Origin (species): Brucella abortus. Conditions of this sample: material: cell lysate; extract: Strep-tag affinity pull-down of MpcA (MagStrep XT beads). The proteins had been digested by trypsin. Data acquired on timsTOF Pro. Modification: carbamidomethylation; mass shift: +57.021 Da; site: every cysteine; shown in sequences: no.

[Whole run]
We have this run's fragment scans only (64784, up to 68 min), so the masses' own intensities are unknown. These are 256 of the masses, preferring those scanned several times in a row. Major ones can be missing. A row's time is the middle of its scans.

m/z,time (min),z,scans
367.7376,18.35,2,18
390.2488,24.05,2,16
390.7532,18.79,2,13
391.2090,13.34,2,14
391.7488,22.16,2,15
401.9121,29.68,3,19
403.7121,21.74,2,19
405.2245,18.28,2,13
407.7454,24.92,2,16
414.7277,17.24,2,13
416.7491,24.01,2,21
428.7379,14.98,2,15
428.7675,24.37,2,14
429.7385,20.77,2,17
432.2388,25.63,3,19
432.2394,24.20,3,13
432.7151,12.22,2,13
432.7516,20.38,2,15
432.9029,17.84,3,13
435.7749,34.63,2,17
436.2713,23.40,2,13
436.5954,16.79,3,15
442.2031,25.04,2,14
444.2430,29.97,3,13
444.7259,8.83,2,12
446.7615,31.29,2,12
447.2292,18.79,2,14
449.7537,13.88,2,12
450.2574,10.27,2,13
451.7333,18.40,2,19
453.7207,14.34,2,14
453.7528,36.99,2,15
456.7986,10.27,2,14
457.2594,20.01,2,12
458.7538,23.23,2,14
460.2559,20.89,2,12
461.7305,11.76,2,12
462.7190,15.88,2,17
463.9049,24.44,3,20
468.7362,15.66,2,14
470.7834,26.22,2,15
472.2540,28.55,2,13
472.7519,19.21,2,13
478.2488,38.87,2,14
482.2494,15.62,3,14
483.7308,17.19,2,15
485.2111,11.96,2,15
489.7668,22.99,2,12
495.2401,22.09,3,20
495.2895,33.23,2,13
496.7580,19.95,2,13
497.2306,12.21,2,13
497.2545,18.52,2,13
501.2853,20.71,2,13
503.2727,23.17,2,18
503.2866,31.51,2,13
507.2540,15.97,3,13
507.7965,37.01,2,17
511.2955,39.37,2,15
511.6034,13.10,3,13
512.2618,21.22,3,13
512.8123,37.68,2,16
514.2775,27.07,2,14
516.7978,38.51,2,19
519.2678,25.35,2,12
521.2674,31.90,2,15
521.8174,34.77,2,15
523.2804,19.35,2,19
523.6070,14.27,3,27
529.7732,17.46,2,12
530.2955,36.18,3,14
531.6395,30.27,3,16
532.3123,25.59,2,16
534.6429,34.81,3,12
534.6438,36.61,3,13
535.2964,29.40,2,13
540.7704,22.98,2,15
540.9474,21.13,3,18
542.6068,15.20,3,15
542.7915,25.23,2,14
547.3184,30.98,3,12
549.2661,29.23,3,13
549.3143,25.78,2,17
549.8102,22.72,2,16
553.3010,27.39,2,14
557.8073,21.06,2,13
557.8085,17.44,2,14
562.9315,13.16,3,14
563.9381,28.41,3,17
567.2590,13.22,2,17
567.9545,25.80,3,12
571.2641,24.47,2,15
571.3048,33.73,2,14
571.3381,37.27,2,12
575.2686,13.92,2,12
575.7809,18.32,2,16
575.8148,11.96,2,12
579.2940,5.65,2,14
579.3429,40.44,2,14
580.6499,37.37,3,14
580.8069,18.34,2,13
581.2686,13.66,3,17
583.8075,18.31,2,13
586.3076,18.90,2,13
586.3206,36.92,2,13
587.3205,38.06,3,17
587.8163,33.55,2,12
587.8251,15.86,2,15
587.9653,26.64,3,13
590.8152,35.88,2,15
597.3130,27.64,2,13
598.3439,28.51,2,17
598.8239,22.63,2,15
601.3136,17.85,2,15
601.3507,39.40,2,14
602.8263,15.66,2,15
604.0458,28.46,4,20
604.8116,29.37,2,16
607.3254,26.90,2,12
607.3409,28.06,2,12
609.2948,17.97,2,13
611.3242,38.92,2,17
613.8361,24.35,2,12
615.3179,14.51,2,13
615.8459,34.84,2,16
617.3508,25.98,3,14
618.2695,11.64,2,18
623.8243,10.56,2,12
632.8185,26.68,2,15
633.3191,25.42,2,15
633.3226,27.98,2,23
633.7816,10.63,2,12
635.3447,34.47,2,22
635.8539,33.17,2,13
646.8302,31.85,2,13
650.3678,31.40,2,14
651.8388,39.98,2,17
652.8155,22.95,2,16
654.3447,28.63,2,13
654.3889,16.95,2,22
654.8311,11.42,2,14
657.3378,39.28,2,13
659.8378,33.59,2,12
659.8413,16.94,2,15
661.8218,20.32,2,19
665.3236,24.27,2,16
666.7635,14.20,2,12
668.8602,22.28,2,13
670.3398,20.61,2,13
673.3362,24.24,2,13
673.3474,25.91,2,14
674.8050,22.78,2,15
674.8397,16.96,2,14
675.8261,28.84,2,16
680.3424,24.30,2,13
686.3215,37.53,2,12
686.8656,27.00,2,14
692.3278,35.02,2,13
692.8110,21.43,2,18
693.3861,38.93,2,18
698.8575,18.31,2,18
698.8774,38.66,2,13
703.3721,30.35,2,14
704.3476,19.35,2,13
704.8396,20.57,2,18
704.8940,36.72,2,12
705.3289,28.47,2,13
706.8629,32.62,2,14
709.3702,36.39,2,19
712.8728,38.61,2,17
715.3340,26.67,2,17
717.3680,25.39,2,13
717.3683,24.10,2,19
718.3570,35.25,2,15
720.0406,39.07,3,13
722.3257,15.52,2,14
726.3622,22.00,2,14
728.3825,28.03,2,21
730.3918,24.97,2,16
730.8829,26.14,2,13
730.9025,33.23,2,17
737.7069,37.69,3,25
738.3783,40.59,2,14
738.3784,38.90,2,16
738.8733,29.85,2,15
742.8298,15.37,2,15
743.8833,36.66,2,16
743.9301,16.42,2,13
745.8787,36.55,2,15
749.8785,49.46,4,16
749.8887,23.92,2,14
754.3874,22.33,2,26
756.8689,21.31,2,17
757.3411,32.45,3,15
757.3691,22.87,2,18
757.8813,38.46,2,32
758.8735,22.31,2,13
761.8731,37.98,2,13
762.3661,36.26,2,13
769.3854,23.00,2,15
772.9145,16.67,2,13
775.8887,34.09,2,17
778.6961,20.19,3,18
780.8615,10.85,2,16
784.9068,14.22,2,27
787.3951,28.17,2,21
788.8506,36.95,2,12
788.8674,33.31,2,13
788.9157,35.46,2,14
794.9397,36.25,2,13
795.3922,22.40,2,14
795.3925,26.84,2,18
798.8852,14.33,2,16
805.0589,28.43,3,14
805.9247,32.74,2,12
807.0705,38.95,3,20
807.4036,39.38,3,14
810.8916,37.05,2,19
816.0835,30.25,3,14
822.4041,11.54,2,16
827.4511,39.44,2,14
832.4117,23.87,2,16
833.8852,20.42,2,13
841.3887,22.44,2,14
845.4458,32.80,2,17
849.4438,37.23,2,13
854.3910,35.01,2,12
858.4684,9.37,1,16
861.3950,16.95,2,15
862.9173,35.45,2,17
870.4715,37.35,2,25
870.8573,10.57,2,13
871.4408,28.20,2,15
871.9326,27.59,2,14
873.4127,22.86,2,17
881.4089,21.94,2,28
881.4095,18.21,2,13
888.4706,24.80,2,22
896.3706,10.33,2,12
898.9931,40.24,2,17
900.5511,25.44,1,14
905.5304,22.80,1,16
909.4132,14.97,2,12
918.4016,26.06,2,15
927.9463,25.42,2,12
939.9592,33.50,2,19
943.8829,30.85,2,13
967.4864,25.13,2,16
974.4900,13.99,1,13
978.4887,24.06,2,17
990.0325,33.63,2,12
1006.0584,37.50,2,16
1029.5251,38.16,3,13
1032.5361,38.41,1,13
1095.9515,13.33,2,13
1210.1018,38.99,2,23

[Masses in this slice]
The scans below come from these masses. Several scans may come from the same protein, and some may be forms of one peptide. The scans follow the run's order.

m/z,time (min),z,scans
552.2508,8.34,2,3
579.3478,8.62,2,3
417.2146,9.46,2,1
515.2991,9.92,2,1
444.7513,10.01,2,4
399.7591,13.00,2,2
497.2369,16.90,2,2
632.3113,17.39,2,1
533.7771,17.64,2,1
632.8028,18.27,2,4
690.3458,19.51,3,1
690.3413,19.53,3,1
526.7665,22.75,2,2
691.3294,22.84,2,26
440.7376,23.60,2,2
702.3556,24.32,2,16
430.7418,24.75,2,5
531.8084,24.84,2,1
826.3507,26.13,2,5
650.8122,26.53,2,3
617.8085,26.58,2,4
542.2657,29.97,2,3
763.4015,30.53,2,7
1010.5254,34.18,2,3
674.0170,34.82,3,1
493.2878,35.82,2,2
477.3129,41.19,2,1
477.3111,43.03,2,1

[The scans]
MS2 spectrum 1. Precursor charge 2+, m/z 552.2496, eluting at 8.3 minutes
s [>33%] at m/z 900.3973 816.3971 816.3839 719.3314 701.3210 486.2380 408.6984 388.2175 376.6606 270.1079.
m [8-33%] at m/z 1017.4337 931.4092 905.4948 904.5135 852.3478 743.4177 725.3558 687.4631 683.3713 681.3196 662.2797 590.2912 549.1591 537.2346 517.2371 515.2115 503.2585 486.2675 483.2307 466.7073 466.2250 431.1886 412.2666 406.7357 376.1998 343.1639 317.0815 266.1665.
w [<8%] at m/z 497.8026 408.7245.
Ion assignments:
408.6984,y(7)^2
816.3839,y(7)
719.3314,y(6)
486.2380,y(4)-NH3
270.1079,b(3)-H2O
701.3210,y(6)-H2O
931.4092,y(8)
590.2912,y(5)
503.2585,y(4)
Peptide candidates:
1. ATDPESQAER	firm

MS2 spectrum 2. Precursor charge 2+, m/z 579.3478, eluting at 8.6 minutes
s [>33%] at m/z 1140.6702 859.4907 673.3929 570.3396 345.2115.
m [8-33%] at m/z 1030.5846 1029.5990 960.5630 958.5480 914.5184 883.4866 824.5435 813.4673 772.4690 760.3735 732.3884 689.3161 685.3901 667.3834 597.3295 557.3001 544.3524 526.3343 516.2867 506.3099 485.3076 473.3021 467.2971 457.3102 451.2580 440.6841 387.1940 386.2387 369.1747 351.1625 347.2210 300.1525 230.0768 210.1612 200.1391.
Ion assignments:
570.3396,prec-H2O^2
345.2115,y(3)
859.4907,y(8)
673.3929,y(6)
958.5480,y(9)
544.3524,y(5)
685.3901,b(7)
1029.5990,y(10)
467.2971,b(5)-H2O
526.3343,y(5)-H2O
300.1525,VEA internal
457.3102,a(5)
813.4673,b(8)
386.2387,b(4)
597.3295,b(6)-NH3
772.4690,y(7)
485.3076,b(5)
473.3021,y(4)
667.3834,b(7)-H2O
200.1391,b(2)
Peptide candidates:
1. KAVSVEAKPTK	firm

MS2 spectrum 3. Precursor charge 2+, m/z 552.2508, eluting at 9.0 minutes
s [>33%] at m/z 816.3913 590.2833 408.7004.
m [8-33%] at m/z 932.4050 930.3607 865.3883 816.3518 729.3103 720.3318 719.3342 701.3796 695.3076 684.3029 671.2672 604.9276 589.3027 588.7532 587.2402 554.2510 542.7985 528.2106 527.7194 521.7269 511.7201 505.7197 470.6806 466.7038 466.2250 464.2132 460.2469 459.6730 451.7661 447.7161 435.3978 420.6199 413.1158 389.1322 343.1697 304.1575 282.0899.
The same precursor as scan 1. The peaks in common include scan 1's y(5), y(6), y(7) and y(7)^2.
Ion assignments:
816.3913,y(7)
408.7004,y(7)^2
590.2833,y(5)
304.1575,y(2)
719.3342,y(6)
729.3103,b(7)
Peptide candidates:
1. ATDPESQAER	firm

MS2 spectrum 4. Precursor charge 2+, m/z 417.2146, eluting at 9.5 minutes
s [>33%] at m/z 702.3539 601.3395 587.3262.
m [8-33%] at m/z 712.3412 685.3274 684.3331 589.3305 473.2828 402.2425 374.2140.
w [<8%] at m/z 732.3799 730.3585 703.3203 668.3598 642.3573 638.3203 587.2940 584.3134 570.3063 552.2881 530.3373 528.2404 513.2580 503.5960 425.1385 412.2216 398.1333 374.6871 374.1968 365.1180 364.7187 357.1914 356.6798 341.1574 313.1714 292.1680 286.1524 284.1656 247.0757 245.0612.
Ion assignments:
601.3395,y(5)
473.2828,y(4)
374.2140,y(3)
732.3799,y(6)
584.3134,y(5)-NH3
513.2580,b(5)-H2O
357.1914,y(3)-NH3
286.1524,y(2)-NH3
Peptide candidates:
1. TMQVAQR	good

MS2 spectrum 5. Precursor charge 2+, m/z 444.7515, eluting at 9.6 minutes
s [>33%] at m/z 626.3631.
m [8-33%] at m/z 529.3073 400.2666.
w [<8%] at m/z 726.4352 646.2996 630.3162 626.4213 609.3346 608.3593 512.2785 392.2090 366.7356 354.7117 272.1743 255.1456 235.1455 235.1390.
Ion assignments:
626.3631,y(5)
529.3073,y(4)
400.2666,y(3)
609.3346,y(5)-NH3
272.1743,y(2)
235.1455,a(2)
255.1456,y(2)-NH3
512.2785,y(4)-NH3
608.3593,y(5)-H2O
354.7117,y(6)-NH3^2
Peptide candidates:
1. YVPEKPR	firm

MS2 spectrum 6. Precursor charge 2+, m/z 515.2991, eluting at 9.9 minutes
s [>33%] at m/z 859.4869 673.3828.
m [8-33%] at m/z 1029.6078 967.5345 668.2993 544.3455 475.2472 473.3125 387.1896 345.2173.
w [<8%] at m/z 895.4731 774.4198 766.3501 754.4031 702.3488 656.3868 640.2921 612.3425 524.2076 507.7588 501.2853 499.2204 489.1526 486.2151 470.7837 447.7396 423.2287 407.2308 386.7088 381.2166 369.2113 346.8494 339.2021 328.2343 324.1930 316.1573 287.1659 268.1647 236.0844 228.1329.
Against scan 2, the neutral mass is about 128.10 Da lighter. Shared peaks include scan 2's y(3), y(4), y(5), y(6) and y(8).
Ion assignments:
859.4869,y(8)
673.3828,y(6)
387.1896,SVEA internal
345.2173,y(3)
544.3455,y(5)
473.3125,y(4)
339.2021,b(4)-H2O
470.7837,y(9)-H2O^2
Peptide candidates:
1. AVSVEAKPTK	firm

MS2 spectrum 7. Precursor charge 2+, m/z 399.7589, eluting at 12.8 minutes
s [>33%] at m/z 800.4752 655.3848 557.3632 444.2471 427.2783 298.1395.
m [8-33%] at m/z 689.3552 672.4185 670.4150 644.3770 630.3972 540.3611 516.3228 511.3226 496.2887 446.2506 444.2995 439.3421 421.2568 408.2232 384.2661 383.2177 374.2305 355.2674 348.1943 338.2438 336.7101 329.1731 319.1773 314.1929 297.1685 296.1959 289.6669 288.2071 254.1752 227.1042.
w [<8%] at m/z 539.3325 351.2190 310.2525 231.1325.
Ion assignments:
444.2471,y(4)
670.4150,y(6)
338.2438,b(3)-NH3
355.2674,b(3)
Peptide candidates:
1. KLIPEAK	fair

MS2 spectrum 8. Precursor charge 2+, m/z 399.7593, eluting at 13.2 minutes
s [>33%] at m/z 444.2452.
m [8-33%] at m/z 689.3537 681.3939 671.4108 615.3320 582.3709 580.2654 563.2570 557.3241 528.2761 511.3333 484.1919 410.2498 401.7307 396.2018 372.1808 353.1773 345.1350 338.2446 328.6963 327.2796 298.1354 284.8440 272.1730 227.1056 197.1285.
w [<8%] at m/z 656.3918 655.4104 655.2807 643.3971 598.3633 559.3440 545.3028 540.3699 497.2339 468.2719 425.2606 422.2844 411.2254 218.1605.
Ion assignments:
444.2452,y(4)
557.3241,y(5)
338.2446,b(3)-NH3
327.2796,a(3)
411.2254,IPEA internal
Peptide candidates:
1. KLIPEAK	good

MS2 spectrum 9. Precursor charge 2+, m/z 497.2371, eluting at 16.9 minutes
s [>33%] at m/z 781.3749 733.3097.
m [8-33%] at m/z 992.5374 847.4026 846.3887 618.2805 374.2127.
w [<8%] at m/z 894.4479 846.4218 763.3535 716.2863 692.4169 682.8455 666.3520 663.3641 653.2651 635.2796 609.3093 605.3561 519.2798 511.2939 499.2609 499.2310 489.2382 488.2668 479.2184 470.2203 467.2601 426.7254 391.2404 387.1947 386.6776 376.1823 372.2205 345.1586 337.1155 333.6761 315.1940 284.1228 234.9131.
Ion assignments:
733.3097,y(6)
846.3887,y(7)
374.2127,y(3)
618.2805,y(5)
489.2382,y(4)
716.2863,y(6)-NH3
376.1823,b(3)
Peptide candidates:
1. FLDEDQAR	firm

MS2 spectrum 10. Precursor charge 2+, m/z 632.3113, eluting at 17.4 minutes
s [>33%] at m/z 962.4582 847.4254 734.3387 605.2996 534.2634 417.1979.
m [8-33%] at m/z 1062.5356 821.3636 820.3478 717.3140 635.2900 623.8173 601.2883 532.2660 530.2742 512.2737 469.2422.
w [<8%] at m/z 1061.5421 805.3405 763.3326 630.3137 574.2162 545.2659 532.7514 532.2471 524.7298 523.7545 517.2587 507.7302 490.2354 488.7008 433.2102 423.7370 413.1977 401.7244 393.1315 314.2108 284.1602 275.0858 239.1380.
Ion assignments:
734.3387,y(7)
605.2996,y(6)
962.4582,y(9)
847.4254,y(8)
534.2634,y(5)
417.1979,b(4)
512.2737,b(5)-H2O
530.2742,b(5)
717.3140,y(7)-NH3
284.1602,b(3)-H2O
433.2102,y(4)
1061.5421,y(10)
Peptide candidates:
1. TTVDIEATNGSR	firm

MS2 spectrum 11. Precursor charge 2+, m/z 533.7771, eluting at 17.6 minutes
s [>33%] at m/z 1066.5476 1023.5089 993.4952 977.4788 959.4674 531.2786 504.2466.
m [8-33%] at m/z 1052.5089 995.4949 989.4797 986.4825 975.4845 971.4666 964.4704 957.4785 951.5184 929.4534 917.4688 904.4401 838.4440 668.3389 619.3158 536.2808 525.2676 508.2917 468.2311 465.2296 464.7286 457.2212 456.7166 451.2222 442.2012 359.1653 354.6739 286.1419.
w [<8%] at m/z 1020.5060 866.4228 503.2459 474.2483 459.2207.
Ion assignments:
531.2786,y(5)
838.4440,y(8)
536.2808,b(5)
525.2676,prec-NH3^2
286.1419,b(3)
668.3389,y(6)
951.5184,y(9)
508.2917,a(5)
Peptide candidates:
1. DIGLHPETGK	good

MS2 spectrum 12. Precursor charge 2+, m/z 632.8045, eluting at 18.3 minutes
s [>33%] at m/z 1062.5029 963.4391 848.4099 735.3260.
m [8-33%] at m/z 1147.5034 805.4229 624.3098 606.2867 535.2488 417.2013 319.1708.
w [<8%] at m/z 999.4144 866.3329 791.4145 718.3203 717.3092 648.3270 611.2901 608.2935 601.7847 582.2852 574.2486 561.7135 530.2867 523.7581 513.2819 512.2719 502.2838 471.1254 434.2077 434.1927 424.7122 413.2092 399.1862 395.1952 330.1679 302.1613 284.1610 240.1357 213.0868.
Against scan 10, this peptide measures about 0.99 Da heavier. The peaks in common include that scan's b(4) and b(5). Shifted by that mass: that scan's y(4) to 434.1927, y(5) to 535.2488, y(6) to 606.2867, y(7) to 735.3260, y(8) to 848.4099.
Ion assignments:
735.3260,y(7)
1062.5029,y(10)
963.4391,y(9)
848.4099,y(8)
417.2013,b(4)
606.2867,y(6)
535.2488,y(5)
319.1708,y(3)
530.2867,b(5)
512.2719,b(5)-H2O
399.1862,b(4)-H2O
434.1927,y(4)
717.3092,y(7)-H2O
284.1610,b(3)-H2O
582.2852,y(11)^2
424.7122,y(8)^2
Peptide candidates:
1. TTVDIEATN[Deamidated]GSR	firm

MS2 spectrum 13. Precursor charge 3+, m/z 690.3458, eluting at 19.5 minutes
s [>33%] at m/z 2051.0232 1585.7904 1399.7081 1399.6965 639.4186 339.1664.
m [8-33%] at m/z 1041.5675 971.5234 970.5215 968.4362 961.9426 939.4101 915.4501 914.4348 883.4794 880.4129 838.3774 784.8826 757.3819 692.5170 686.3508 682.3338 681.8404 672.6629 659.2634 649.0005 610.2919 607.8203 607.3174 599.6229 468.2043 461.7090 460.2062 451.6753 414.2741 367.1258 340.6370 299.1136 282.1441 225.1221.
Ion assignments:
639.4186,y(6)
1399.7081,y(14)
339.1664,b(4)-NH3
414.2741,y(4)
1041.5675,y(10)
757.3819,y(15)^2
914.4348,y(19)^2
939.4101,b(10)-H2O
838.3774,b(9)-H2O
607.3174,y(12)^2
607.8203,y(12)^2 iso1
282.1441,b(3)-NH3
970.5215,y(9)
883.4794,y(8)
468.2043,b(5)-NH3
961.9426,b(20)^2
225.1221,b(2)-NH3
Peptide candidates:
1. QLGGEANGETAASDEPKPLGK	firm

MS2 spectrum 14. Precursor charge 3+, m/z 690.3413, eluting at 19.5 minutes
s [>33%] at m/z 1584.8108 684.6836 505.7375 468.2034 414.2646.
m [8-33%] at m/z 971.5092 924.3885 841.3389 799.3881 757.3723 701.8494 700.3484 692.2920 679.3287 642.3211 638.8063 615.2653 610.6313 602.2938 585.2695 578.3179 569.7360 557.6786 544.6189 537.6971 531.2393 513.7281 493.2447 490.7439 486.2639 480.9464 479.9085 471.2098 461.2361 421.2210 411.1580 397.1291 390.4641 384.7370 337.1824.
Ion assignments:
1584.8108,y(16)
414.2646,y(4)
468.2034,b(5)-NH3
384.7370,y(7)^2
700.3484,y(14)^2
757.3723,y(15)^2
Peptide candidates:
1. QLGGEANGETAASDEPKPLGK	good

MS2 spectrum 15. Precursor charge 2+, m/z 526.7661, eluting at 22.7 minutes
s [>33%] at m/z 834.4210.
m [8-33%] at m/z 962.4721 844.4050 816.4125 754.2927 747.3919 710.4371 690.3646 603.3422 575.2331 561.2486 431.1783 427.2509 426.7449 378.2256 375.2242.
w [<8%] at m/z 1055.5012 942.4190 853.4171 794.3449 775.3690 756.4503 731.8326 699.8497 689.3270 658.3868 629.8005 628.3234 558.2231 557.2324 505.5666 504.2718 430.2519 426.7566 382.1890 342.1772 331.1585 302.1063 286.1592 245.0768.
Ion assignments:
834.4210,y(8)
747.3919,y(7)
690.3646,y(6)
816.4125,y(8)-H2O
603.3422,y(5)
375.2242,y(3)
431.1783,SVED internal
504.2718,y(4)
245.0768,ED internal
Peptide candidates:
1. AFSGSVEDIK	firm

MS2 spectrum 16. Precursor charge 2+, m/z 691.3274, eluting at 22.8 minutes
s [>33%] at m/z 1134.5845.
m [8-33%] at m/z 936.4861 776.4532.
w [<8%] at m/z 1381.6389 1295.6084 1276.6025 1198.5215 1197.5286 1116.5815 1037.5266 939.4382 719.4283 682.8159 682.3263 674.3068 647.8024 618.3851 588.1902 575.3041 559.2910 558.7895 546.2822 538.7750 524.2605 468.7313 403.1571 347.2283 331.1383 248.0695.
Ion assignments:
1134.5845,y(11)
776.4532,y(8)
936.4861,y(9)
1037.5266,y(10)
1381.6389,prec
618.3851,y(6)
559.2910,y(11)-NH3^2
1116.5815,y(11)-H2O
647.8024,y(12)^2
719.4283,y(7)
558.7895,y(11)-H2O^2
682.3263,prec-H2O^2
682.8159,prec-NH3^2
248.0695,b(2)
1276.6025,y(12)-H2O
588.1902,b(5)-H2O
347.2283,y(3)
Peptide candidates:
1. SCPTCGTGTLSLK	firm

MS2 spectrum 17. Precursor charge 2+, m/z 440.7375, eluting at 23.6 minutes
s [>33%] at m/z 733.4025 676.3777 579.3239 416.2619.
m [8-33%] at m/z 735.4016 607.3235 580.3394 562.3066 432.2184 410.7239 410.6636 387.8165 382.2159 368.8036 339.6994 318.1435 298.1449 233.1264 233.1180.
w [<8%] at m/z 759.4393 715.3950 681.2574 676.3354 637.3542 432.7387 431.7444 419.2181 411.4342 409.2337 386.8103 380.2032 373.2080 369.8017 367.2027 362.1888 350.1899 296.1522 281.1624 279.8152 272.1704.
Ion assignments:
676.3777,y(5)
579.3239,y(4)
733.4025,y(6)
416.2619,y(3)
318.1435,GPY internal
367.2027,y(6)^2
Peptide candidates:
1. FGPYIQR	firm

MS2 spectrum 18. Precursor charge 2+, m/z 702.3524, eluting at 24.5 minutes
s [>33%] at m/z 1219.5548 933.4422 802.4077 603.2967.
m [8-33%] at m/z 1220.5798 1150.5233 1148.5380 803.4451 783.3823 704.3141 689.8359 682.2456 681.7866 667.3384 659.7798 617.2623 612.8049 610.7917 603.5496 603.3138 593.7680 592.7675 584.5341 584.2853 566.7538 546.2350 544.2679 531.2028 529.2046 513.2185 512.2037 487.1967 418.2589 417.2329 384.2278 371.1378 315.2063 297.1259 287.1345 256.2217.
Ion assignments:
933.4422,y(8)
802.4077,y(7)
1219.5548,y(11)
287.1345,y(2)-NH3
603.3138,y(5)
1148.5380,y(10)
584.2853,b(6)-H2O
783.3823,b(8)-H2O
Peptide candidates:
1. AIASQMQAADIER	good

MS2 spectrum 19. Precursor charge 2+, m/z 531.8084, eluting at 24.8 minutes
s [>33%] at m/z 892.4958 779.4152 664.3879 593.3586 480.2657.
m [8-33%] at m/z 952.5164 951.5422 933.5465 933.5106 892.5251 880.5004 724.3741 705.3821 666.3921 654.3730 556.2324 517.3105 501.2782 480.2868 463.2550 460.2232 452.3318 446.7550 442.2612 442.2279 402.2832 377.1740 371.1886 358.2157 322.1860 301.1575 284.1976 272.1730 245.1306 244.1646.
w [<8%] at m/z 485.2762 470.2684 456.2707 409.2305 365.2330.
Ion assignments:
779.4152,y(7)
892.4958,y(8)
480.2657,y(4)
664.3879,y(6)
593.3586,y(5)
446.7550,y(8)^2
322.1860,IAH internal
272.1730,y(2)
284.1976,b(3)
654.3730,b(7)
409.2305,y(3)
470.2684,b(5)
Peptide candidates:
1. AVLDAIAHPR	firm

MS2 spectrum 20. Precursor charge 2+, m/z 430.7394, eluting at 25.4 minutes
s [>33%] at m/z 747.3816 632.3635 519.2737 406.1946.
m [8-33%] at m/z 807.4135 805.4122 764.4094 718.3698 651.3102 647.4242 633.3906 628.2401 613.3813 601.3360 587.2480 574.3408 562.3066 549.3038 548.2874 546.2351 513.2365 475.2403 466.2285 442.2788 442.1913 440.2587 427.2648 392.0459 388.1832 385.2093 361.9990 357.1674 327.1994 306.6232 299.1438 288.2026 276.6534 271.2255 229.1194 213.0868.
Ion assignments:
406.1946,y(4)
519.2737,y(5)
632.3635,y(6)
229.1194,b(2)
388.1832,y(4)-H2O
Peptide candidates:
1. LDLISDGK	firm

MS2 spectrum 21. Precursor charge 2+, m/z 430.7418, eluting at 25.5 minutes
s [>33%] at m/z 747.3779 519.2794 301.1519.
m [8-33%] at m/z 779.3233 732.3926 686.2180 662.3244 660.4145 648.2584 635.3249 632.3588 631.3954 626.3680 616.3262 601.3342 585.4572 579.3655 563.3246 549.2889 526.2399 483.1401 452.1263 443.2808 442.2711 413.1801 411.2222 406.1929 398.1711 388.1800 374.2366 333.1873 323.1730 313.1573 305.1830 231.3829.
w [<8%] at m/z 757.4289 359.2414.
The same precursor as scan 20 and at about the same time. Shared peaks include scan 20's y(4), y(5) and y(6).
Ion assignments:
519.2794,y(5)
747.3779,y(7)
301.1519,y(3)-H2O
406.1929,y(4)
632.3588,y(6)
388.1800,y(4)-H2O
Peptide candidates:
1. LDLISDGK	firm

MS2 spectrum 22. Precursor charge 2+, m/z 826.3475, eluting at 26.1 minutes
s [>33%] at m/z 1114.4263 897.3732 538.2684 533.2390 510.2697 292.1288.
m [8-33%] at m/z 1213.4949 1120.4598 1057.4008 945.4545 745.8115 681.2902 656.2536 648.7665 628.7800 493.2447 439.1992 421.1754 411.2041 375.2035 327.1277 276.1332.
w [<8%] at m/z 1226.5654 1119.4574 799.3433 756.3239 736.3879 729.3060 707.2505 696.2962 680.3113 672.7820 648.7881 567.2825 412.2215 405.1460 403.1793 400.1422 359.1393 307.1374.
Ion assignments:
1114.4263,y(9)
533.2390,y(4)
292.1288,b(3)
538.2684,b(5)
510.2697,a(5)
897.3732,y(7)
411.2041,a(4)
439.1992,b(4)
276.1332,GAF internal
1213.4949,y(10)
375.2035,GAFV internal
1057.4008,y(8)
307.1374,y(2)
696.2962,y(5)
1119.4574,b(10)
Peptide candidates:
1. YGAFVGCSNYPECK	firm

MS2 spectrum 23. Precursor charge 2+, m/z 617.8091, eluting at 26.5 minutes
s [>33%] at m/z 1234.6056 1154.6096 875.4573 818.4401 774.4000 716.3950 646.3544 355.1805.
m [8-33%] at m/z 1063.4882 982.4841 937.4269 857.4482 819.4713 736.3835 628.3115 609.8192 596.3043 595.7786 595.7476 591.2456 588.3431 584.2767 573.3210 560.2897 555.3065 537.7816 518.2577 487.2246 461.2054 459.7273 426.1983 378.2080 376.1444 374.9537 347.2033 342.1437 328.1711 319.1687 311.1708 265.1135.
Ion assignments:
1234.6056,prec
774.4000,y(7)
875.4573,y(8)
560.2897,y(10)^2
588.3431,y(5)
342.1437,b(3)-H2O
347.2033,y(3)
857.4482,y(8)-H2O
461.2054,b(4)
Peptide candidates:
1. DPFTGEQITAR	firm

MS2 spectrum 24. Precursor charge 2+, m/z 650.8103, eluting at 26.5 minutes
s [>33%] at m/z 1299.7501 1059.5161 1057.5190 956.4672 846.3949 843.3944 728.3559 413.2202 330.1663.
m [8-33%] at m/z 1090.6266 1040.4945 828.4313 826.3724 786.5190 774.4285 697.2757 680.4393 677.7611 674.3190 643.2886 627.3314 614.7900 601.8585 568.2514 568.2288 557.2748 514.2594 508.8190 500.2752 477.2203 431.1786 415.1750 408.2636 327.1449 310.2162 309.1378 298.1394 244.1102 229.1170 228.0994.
Ion assignments:
1057.5190,y(9)
956.4672,y(8)
728.3559,y(6)
413.2202,y(3)
843.3944,y(7)
330.1663,TLD internal
244.1102,b(2)
674.3190,b(6)
431.1786,DTVD internal
1040.4945,y(9)-NH3
826.3724,y(7)-NH3
327.1449,b(3)-H2O
Peptide candidates:
1. GWTLDTVDHEK	firm

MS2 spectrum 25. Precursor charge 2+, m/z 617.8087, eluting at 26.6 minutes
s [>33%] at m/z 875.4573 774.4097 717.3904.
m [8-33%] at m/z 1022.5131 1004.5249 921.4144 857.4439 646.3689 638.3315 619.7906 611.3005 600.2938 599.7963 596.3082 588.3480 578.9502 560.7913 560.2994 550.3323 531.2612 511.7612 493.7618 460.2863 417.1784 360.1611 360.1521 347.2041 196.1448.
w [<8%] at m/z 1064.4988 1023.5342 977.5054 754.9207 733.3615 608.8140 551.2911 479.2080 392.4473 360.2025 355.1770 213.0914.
The same precursor as scan 23 and at about the same time. Shared peaks include that scan's y(3), y(5), y(7), y(8) and y(10)^2.
Ion assignments:
875.4573,y(8)
774.4097,y(7)
717.3904,y(6)
588.3480,y(5)
1004.5249,y(9)-H2O
560.2994,y(10)^2
360.1521,b(3)
1022.5131,y(9)
511.7612,y(9)^2
857.4439,y(8)-H2O
347.2041,y(3)
460.2863,y(4)
551.2911,y(10)-H2O^2
Peptide candidates:
1. DPFTGEQITAR	firm

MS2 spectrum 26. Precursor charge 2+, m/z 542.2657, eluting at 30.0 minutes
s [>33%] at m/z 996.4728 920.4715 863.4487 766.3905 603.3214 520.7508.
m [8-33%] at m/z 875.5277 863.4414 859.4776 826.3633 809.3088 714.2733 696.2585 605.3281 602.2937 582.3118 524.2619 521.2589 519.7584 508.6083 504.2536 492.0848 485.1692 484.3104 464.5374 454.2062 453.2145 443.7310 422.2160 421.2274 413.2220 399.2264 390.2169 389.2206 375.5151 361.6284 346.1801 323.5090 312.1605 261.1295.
Ion assignments:
920.4715,y(8)
603.3214,y(5)
766.3905,y(6)
390.2169,y(3)
863.4414,y(7)
504.2536,y(4)
Peptide candidates:
1. YGPYVNWGK	firm

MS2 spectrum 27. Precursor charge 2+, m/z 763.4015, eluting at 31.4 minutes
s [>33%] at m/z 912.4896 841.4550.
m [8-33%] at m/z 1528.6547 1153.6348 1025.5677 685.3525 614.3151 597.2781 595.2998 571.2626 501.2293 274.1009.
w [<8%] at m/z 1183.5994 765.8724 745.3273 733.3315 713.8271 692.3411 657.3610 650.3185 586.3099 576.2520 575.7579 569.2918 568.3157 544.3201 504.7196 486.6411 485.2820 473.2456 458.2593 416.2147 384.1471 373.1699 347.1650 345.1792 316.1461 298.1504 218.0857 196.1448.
Ion assignments:
841.4550,y(8)
912.4896,y(9)
1025.5677,y(10)
614.3151,b(6)
1153.6348,y(11)
501.2293,b(5)
685.3525,b(7)
274.1009,b(3)
373.1699,b(4)
657.3610,a(7)
544.3201,y(5)
568.3157,y(11)-H2O^2
345.1792,a(4)
Peptide candidates:
1. TDGVQIAPEAINAAR	good

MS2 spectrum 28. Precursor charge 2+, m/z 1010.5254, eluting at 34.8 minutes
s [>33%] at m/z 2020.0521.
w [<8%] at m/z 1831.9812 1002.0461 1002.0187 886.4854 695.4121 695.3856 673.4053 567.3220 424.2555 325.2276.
Ion assignments:
2020.0521,prec
1831.9812,y(19)
1002.0187,prec-NH3^2
673.4053,y(7)
695.3856,b(8)-H2O
Peptide candidates:
1. STPAALATLGDHPDGGAITVR	tentative

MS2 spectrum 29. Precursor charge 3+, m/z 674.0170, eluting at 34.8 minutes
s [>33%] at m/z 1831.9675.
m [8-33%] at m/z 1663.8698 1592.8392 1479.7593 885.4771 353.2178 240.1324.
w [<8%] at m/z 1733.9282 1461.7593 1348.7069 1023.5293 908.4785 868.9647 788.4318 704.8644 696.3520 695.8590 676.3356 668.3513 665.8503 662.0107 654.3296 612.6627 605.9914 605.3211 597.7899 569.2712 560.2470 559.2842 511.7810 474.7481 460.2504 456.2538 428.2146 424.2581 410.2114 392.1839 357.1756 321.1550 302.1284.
Ion assignments:
1831.9675,y(19)
1479.7593,y(15)
1592.8392,y(16)
1663.8698,y(17)
240.1324,PAA internal
885.4771,y(9)
353.2178,PAAL internal
704.8644,y(14)^2
357.1756,b(4)
1461.7593,y(15)-H2O
597.7899,y(12)^2
668.3513,prec-NH3^3
788.4318,y(8)
654.3296,y(13)^2
424.2581,PAALA internal
559.2842,b(12)-H2O^2
695.8590,y(14)-H2O^2
696.3520,y(14)-NH3^2
428.2146,b(5)
410.2114,b(5)-H2O
511.7810,y(10)^2
Peptide candidates:
1. STPAALATLGDHPDGGAITVR	firm

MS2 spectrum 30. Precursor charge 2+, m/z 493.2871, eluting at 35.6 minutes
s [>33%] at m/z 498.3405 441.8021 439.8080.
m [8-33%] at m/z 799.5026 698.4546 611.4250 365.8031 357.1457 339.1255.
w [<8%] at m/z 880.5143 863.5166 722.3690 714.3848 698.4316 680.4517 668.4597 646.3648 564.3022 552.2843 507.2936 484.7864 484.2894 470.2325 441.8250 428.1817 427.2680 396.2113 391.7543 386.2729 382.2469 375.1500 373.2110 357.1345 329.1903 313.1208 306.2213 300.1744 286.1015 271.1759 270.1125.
Ion assignments:
498.3405,y(4)
799.5026,y(7)
698.4546,y(6)
611.4250,y(5)
357.1457,b(4)-H2O
271.1759,y(2)-NH3
373.2110,ATSL internal
270.1125,b(3)-H2O
680.4517,y(6)-H2O
375.1500,b(4)
Peptide candidates:
1. DATSLPLIR	firm

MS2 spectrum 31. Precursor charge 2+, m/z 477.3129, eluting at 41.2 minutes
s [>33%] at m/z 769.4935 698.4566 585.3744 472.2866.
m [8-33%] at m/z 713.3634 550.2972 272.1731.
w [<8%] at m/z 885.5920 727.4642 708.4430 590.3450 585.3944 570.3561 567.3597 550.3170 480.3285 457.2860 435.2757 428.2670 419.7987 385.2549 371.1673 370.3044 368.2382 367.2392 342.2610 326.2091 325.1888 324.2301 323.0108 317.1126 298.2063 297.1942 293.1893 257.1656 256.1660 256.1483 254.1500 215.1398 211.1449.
Ion assignments:
769.4935,y(7)
585.3744,y(5)
472.2866,y(4)
698.4566,y(6)
272.1731,y(2)
385.2549,y(3)
293.1893,y(5)^2
567.3597,y(5)-H2O
256.1660,b(3)
211.1449,LP internal
Peptide candidates:
1. AIALLSLPR	firm

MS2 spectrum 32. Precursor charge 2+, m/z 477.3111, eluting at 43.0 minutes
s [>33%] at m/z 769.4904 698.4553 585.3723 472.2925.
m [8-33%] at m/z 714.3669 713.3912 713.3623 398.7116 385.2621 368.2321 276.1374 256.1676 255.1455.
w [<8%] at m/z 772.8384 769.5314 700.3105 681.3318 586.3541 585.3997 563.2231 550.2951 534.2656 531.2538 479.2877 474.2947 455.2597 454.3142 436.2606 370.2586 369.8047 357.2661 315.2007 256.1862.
The same precursor as scan 31, but 2 min later. Shared peaks include scan 31's b(3), y(3), y(4), y(5), y(6) and y(7).
Ion assignments:
769.4904,y(7)
585.3723,y(5)
472.2925,y(4)
698.4553,y(6)
368.2321,y(3)-NH3
256.1676,b(3)
255.1455,y(2)-NH3
385.2621,y(3)
455.2597,y(4)-NH3
Peptide candidates:
1. AIALLSLPR	firm

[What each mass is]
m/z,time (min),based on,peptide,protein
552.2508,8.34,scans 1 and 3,ATDPESQAER,gamma-glutamyl-gamma-aminobutyrate hydrolase (Q579J6)
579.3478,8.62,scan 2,KAVSVEAKPTK,topA
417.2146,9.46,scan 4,TMQVAQR,topA
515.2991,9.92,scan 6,AVSVEAKPTK,topA
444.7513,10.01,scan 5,YVPEKPR,topA
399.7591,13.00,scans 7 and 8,KLIPEAK,topA
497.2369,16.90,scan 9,FLDEDQAR,topA
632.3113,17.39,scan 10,TTVDIEATNGSR,topA
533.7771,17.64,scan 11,DIGLHPETGK,topA
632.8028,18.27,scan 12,TTVDIEATN[Deamidated]GSR,topA
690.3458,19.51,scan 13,QLGGEANGETAASDEPKPLGK,topA
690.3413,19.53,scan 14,QLGGEANGETAASDEPKPLGK,topA
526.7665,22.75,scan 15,AFSGSVEDIK,topA
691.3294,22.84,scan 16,SCPTCGTGTLSLK,topA
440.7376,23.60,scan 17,FGPYIQR,topA
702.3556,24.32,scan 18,AIASQMQAADIER,topA
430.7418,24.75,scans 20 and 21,LDLISDGK,topA
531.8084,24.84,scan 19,AVLDAIAHPR,topA
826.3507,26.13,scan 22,YGAFVGCSNYPECK,topA
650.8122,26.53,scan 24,GWTLDTVDHEK,topA
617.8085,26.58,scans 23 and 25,DPFTGEQITAR,topA
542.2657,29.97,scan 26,YGPYVNWGK,topA
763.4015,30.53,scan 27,TDGVQIAPEAINAAR,topA
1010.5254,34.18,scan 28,STPAALATLGDHPDGGAITVR (uncertain),"topA, if the peptide is right"
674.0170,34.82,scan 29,STPAALATLGDHPDGGAITVR,topA
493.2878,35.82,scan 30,DATSLPLIR,gamma-glutamyl-gamma-aminobutyrate hydrolase (Q579J6)
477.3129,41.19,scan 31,AIALLSLPR,topA
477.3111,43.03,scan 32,AIALLSLPR,topA

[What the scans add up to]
- Scans 1, 3 and 30: 2 peptides of gamma-glutamyl-gamma-aminobutyrate hydrolase (BruAb2_0252, Q579J6). These scans cover residues 98-106 and 148-157 of its 257 residues.
- Scans 2, 4, 5, 6, 8, 9, 10, 11, 12, 13, 14, 15, 16, 17, 18, 19, 20, 21, 22, 23, 24, 25, 26, 27, 29, 31 and 32: 22 peptides of DNA topoisomerase 1 (topA, Q578A3). These scans cover residues 119-128, 243-253, 280-286, 306-320, 331-337, 368-375, 384-408, 510-516, 544-551, 564-573, 604-616, 620-633, 637-668, 672-678, 692-721, 774-794 and 798-806 of its 877 residues. Scans 7 and 28 may belong here too.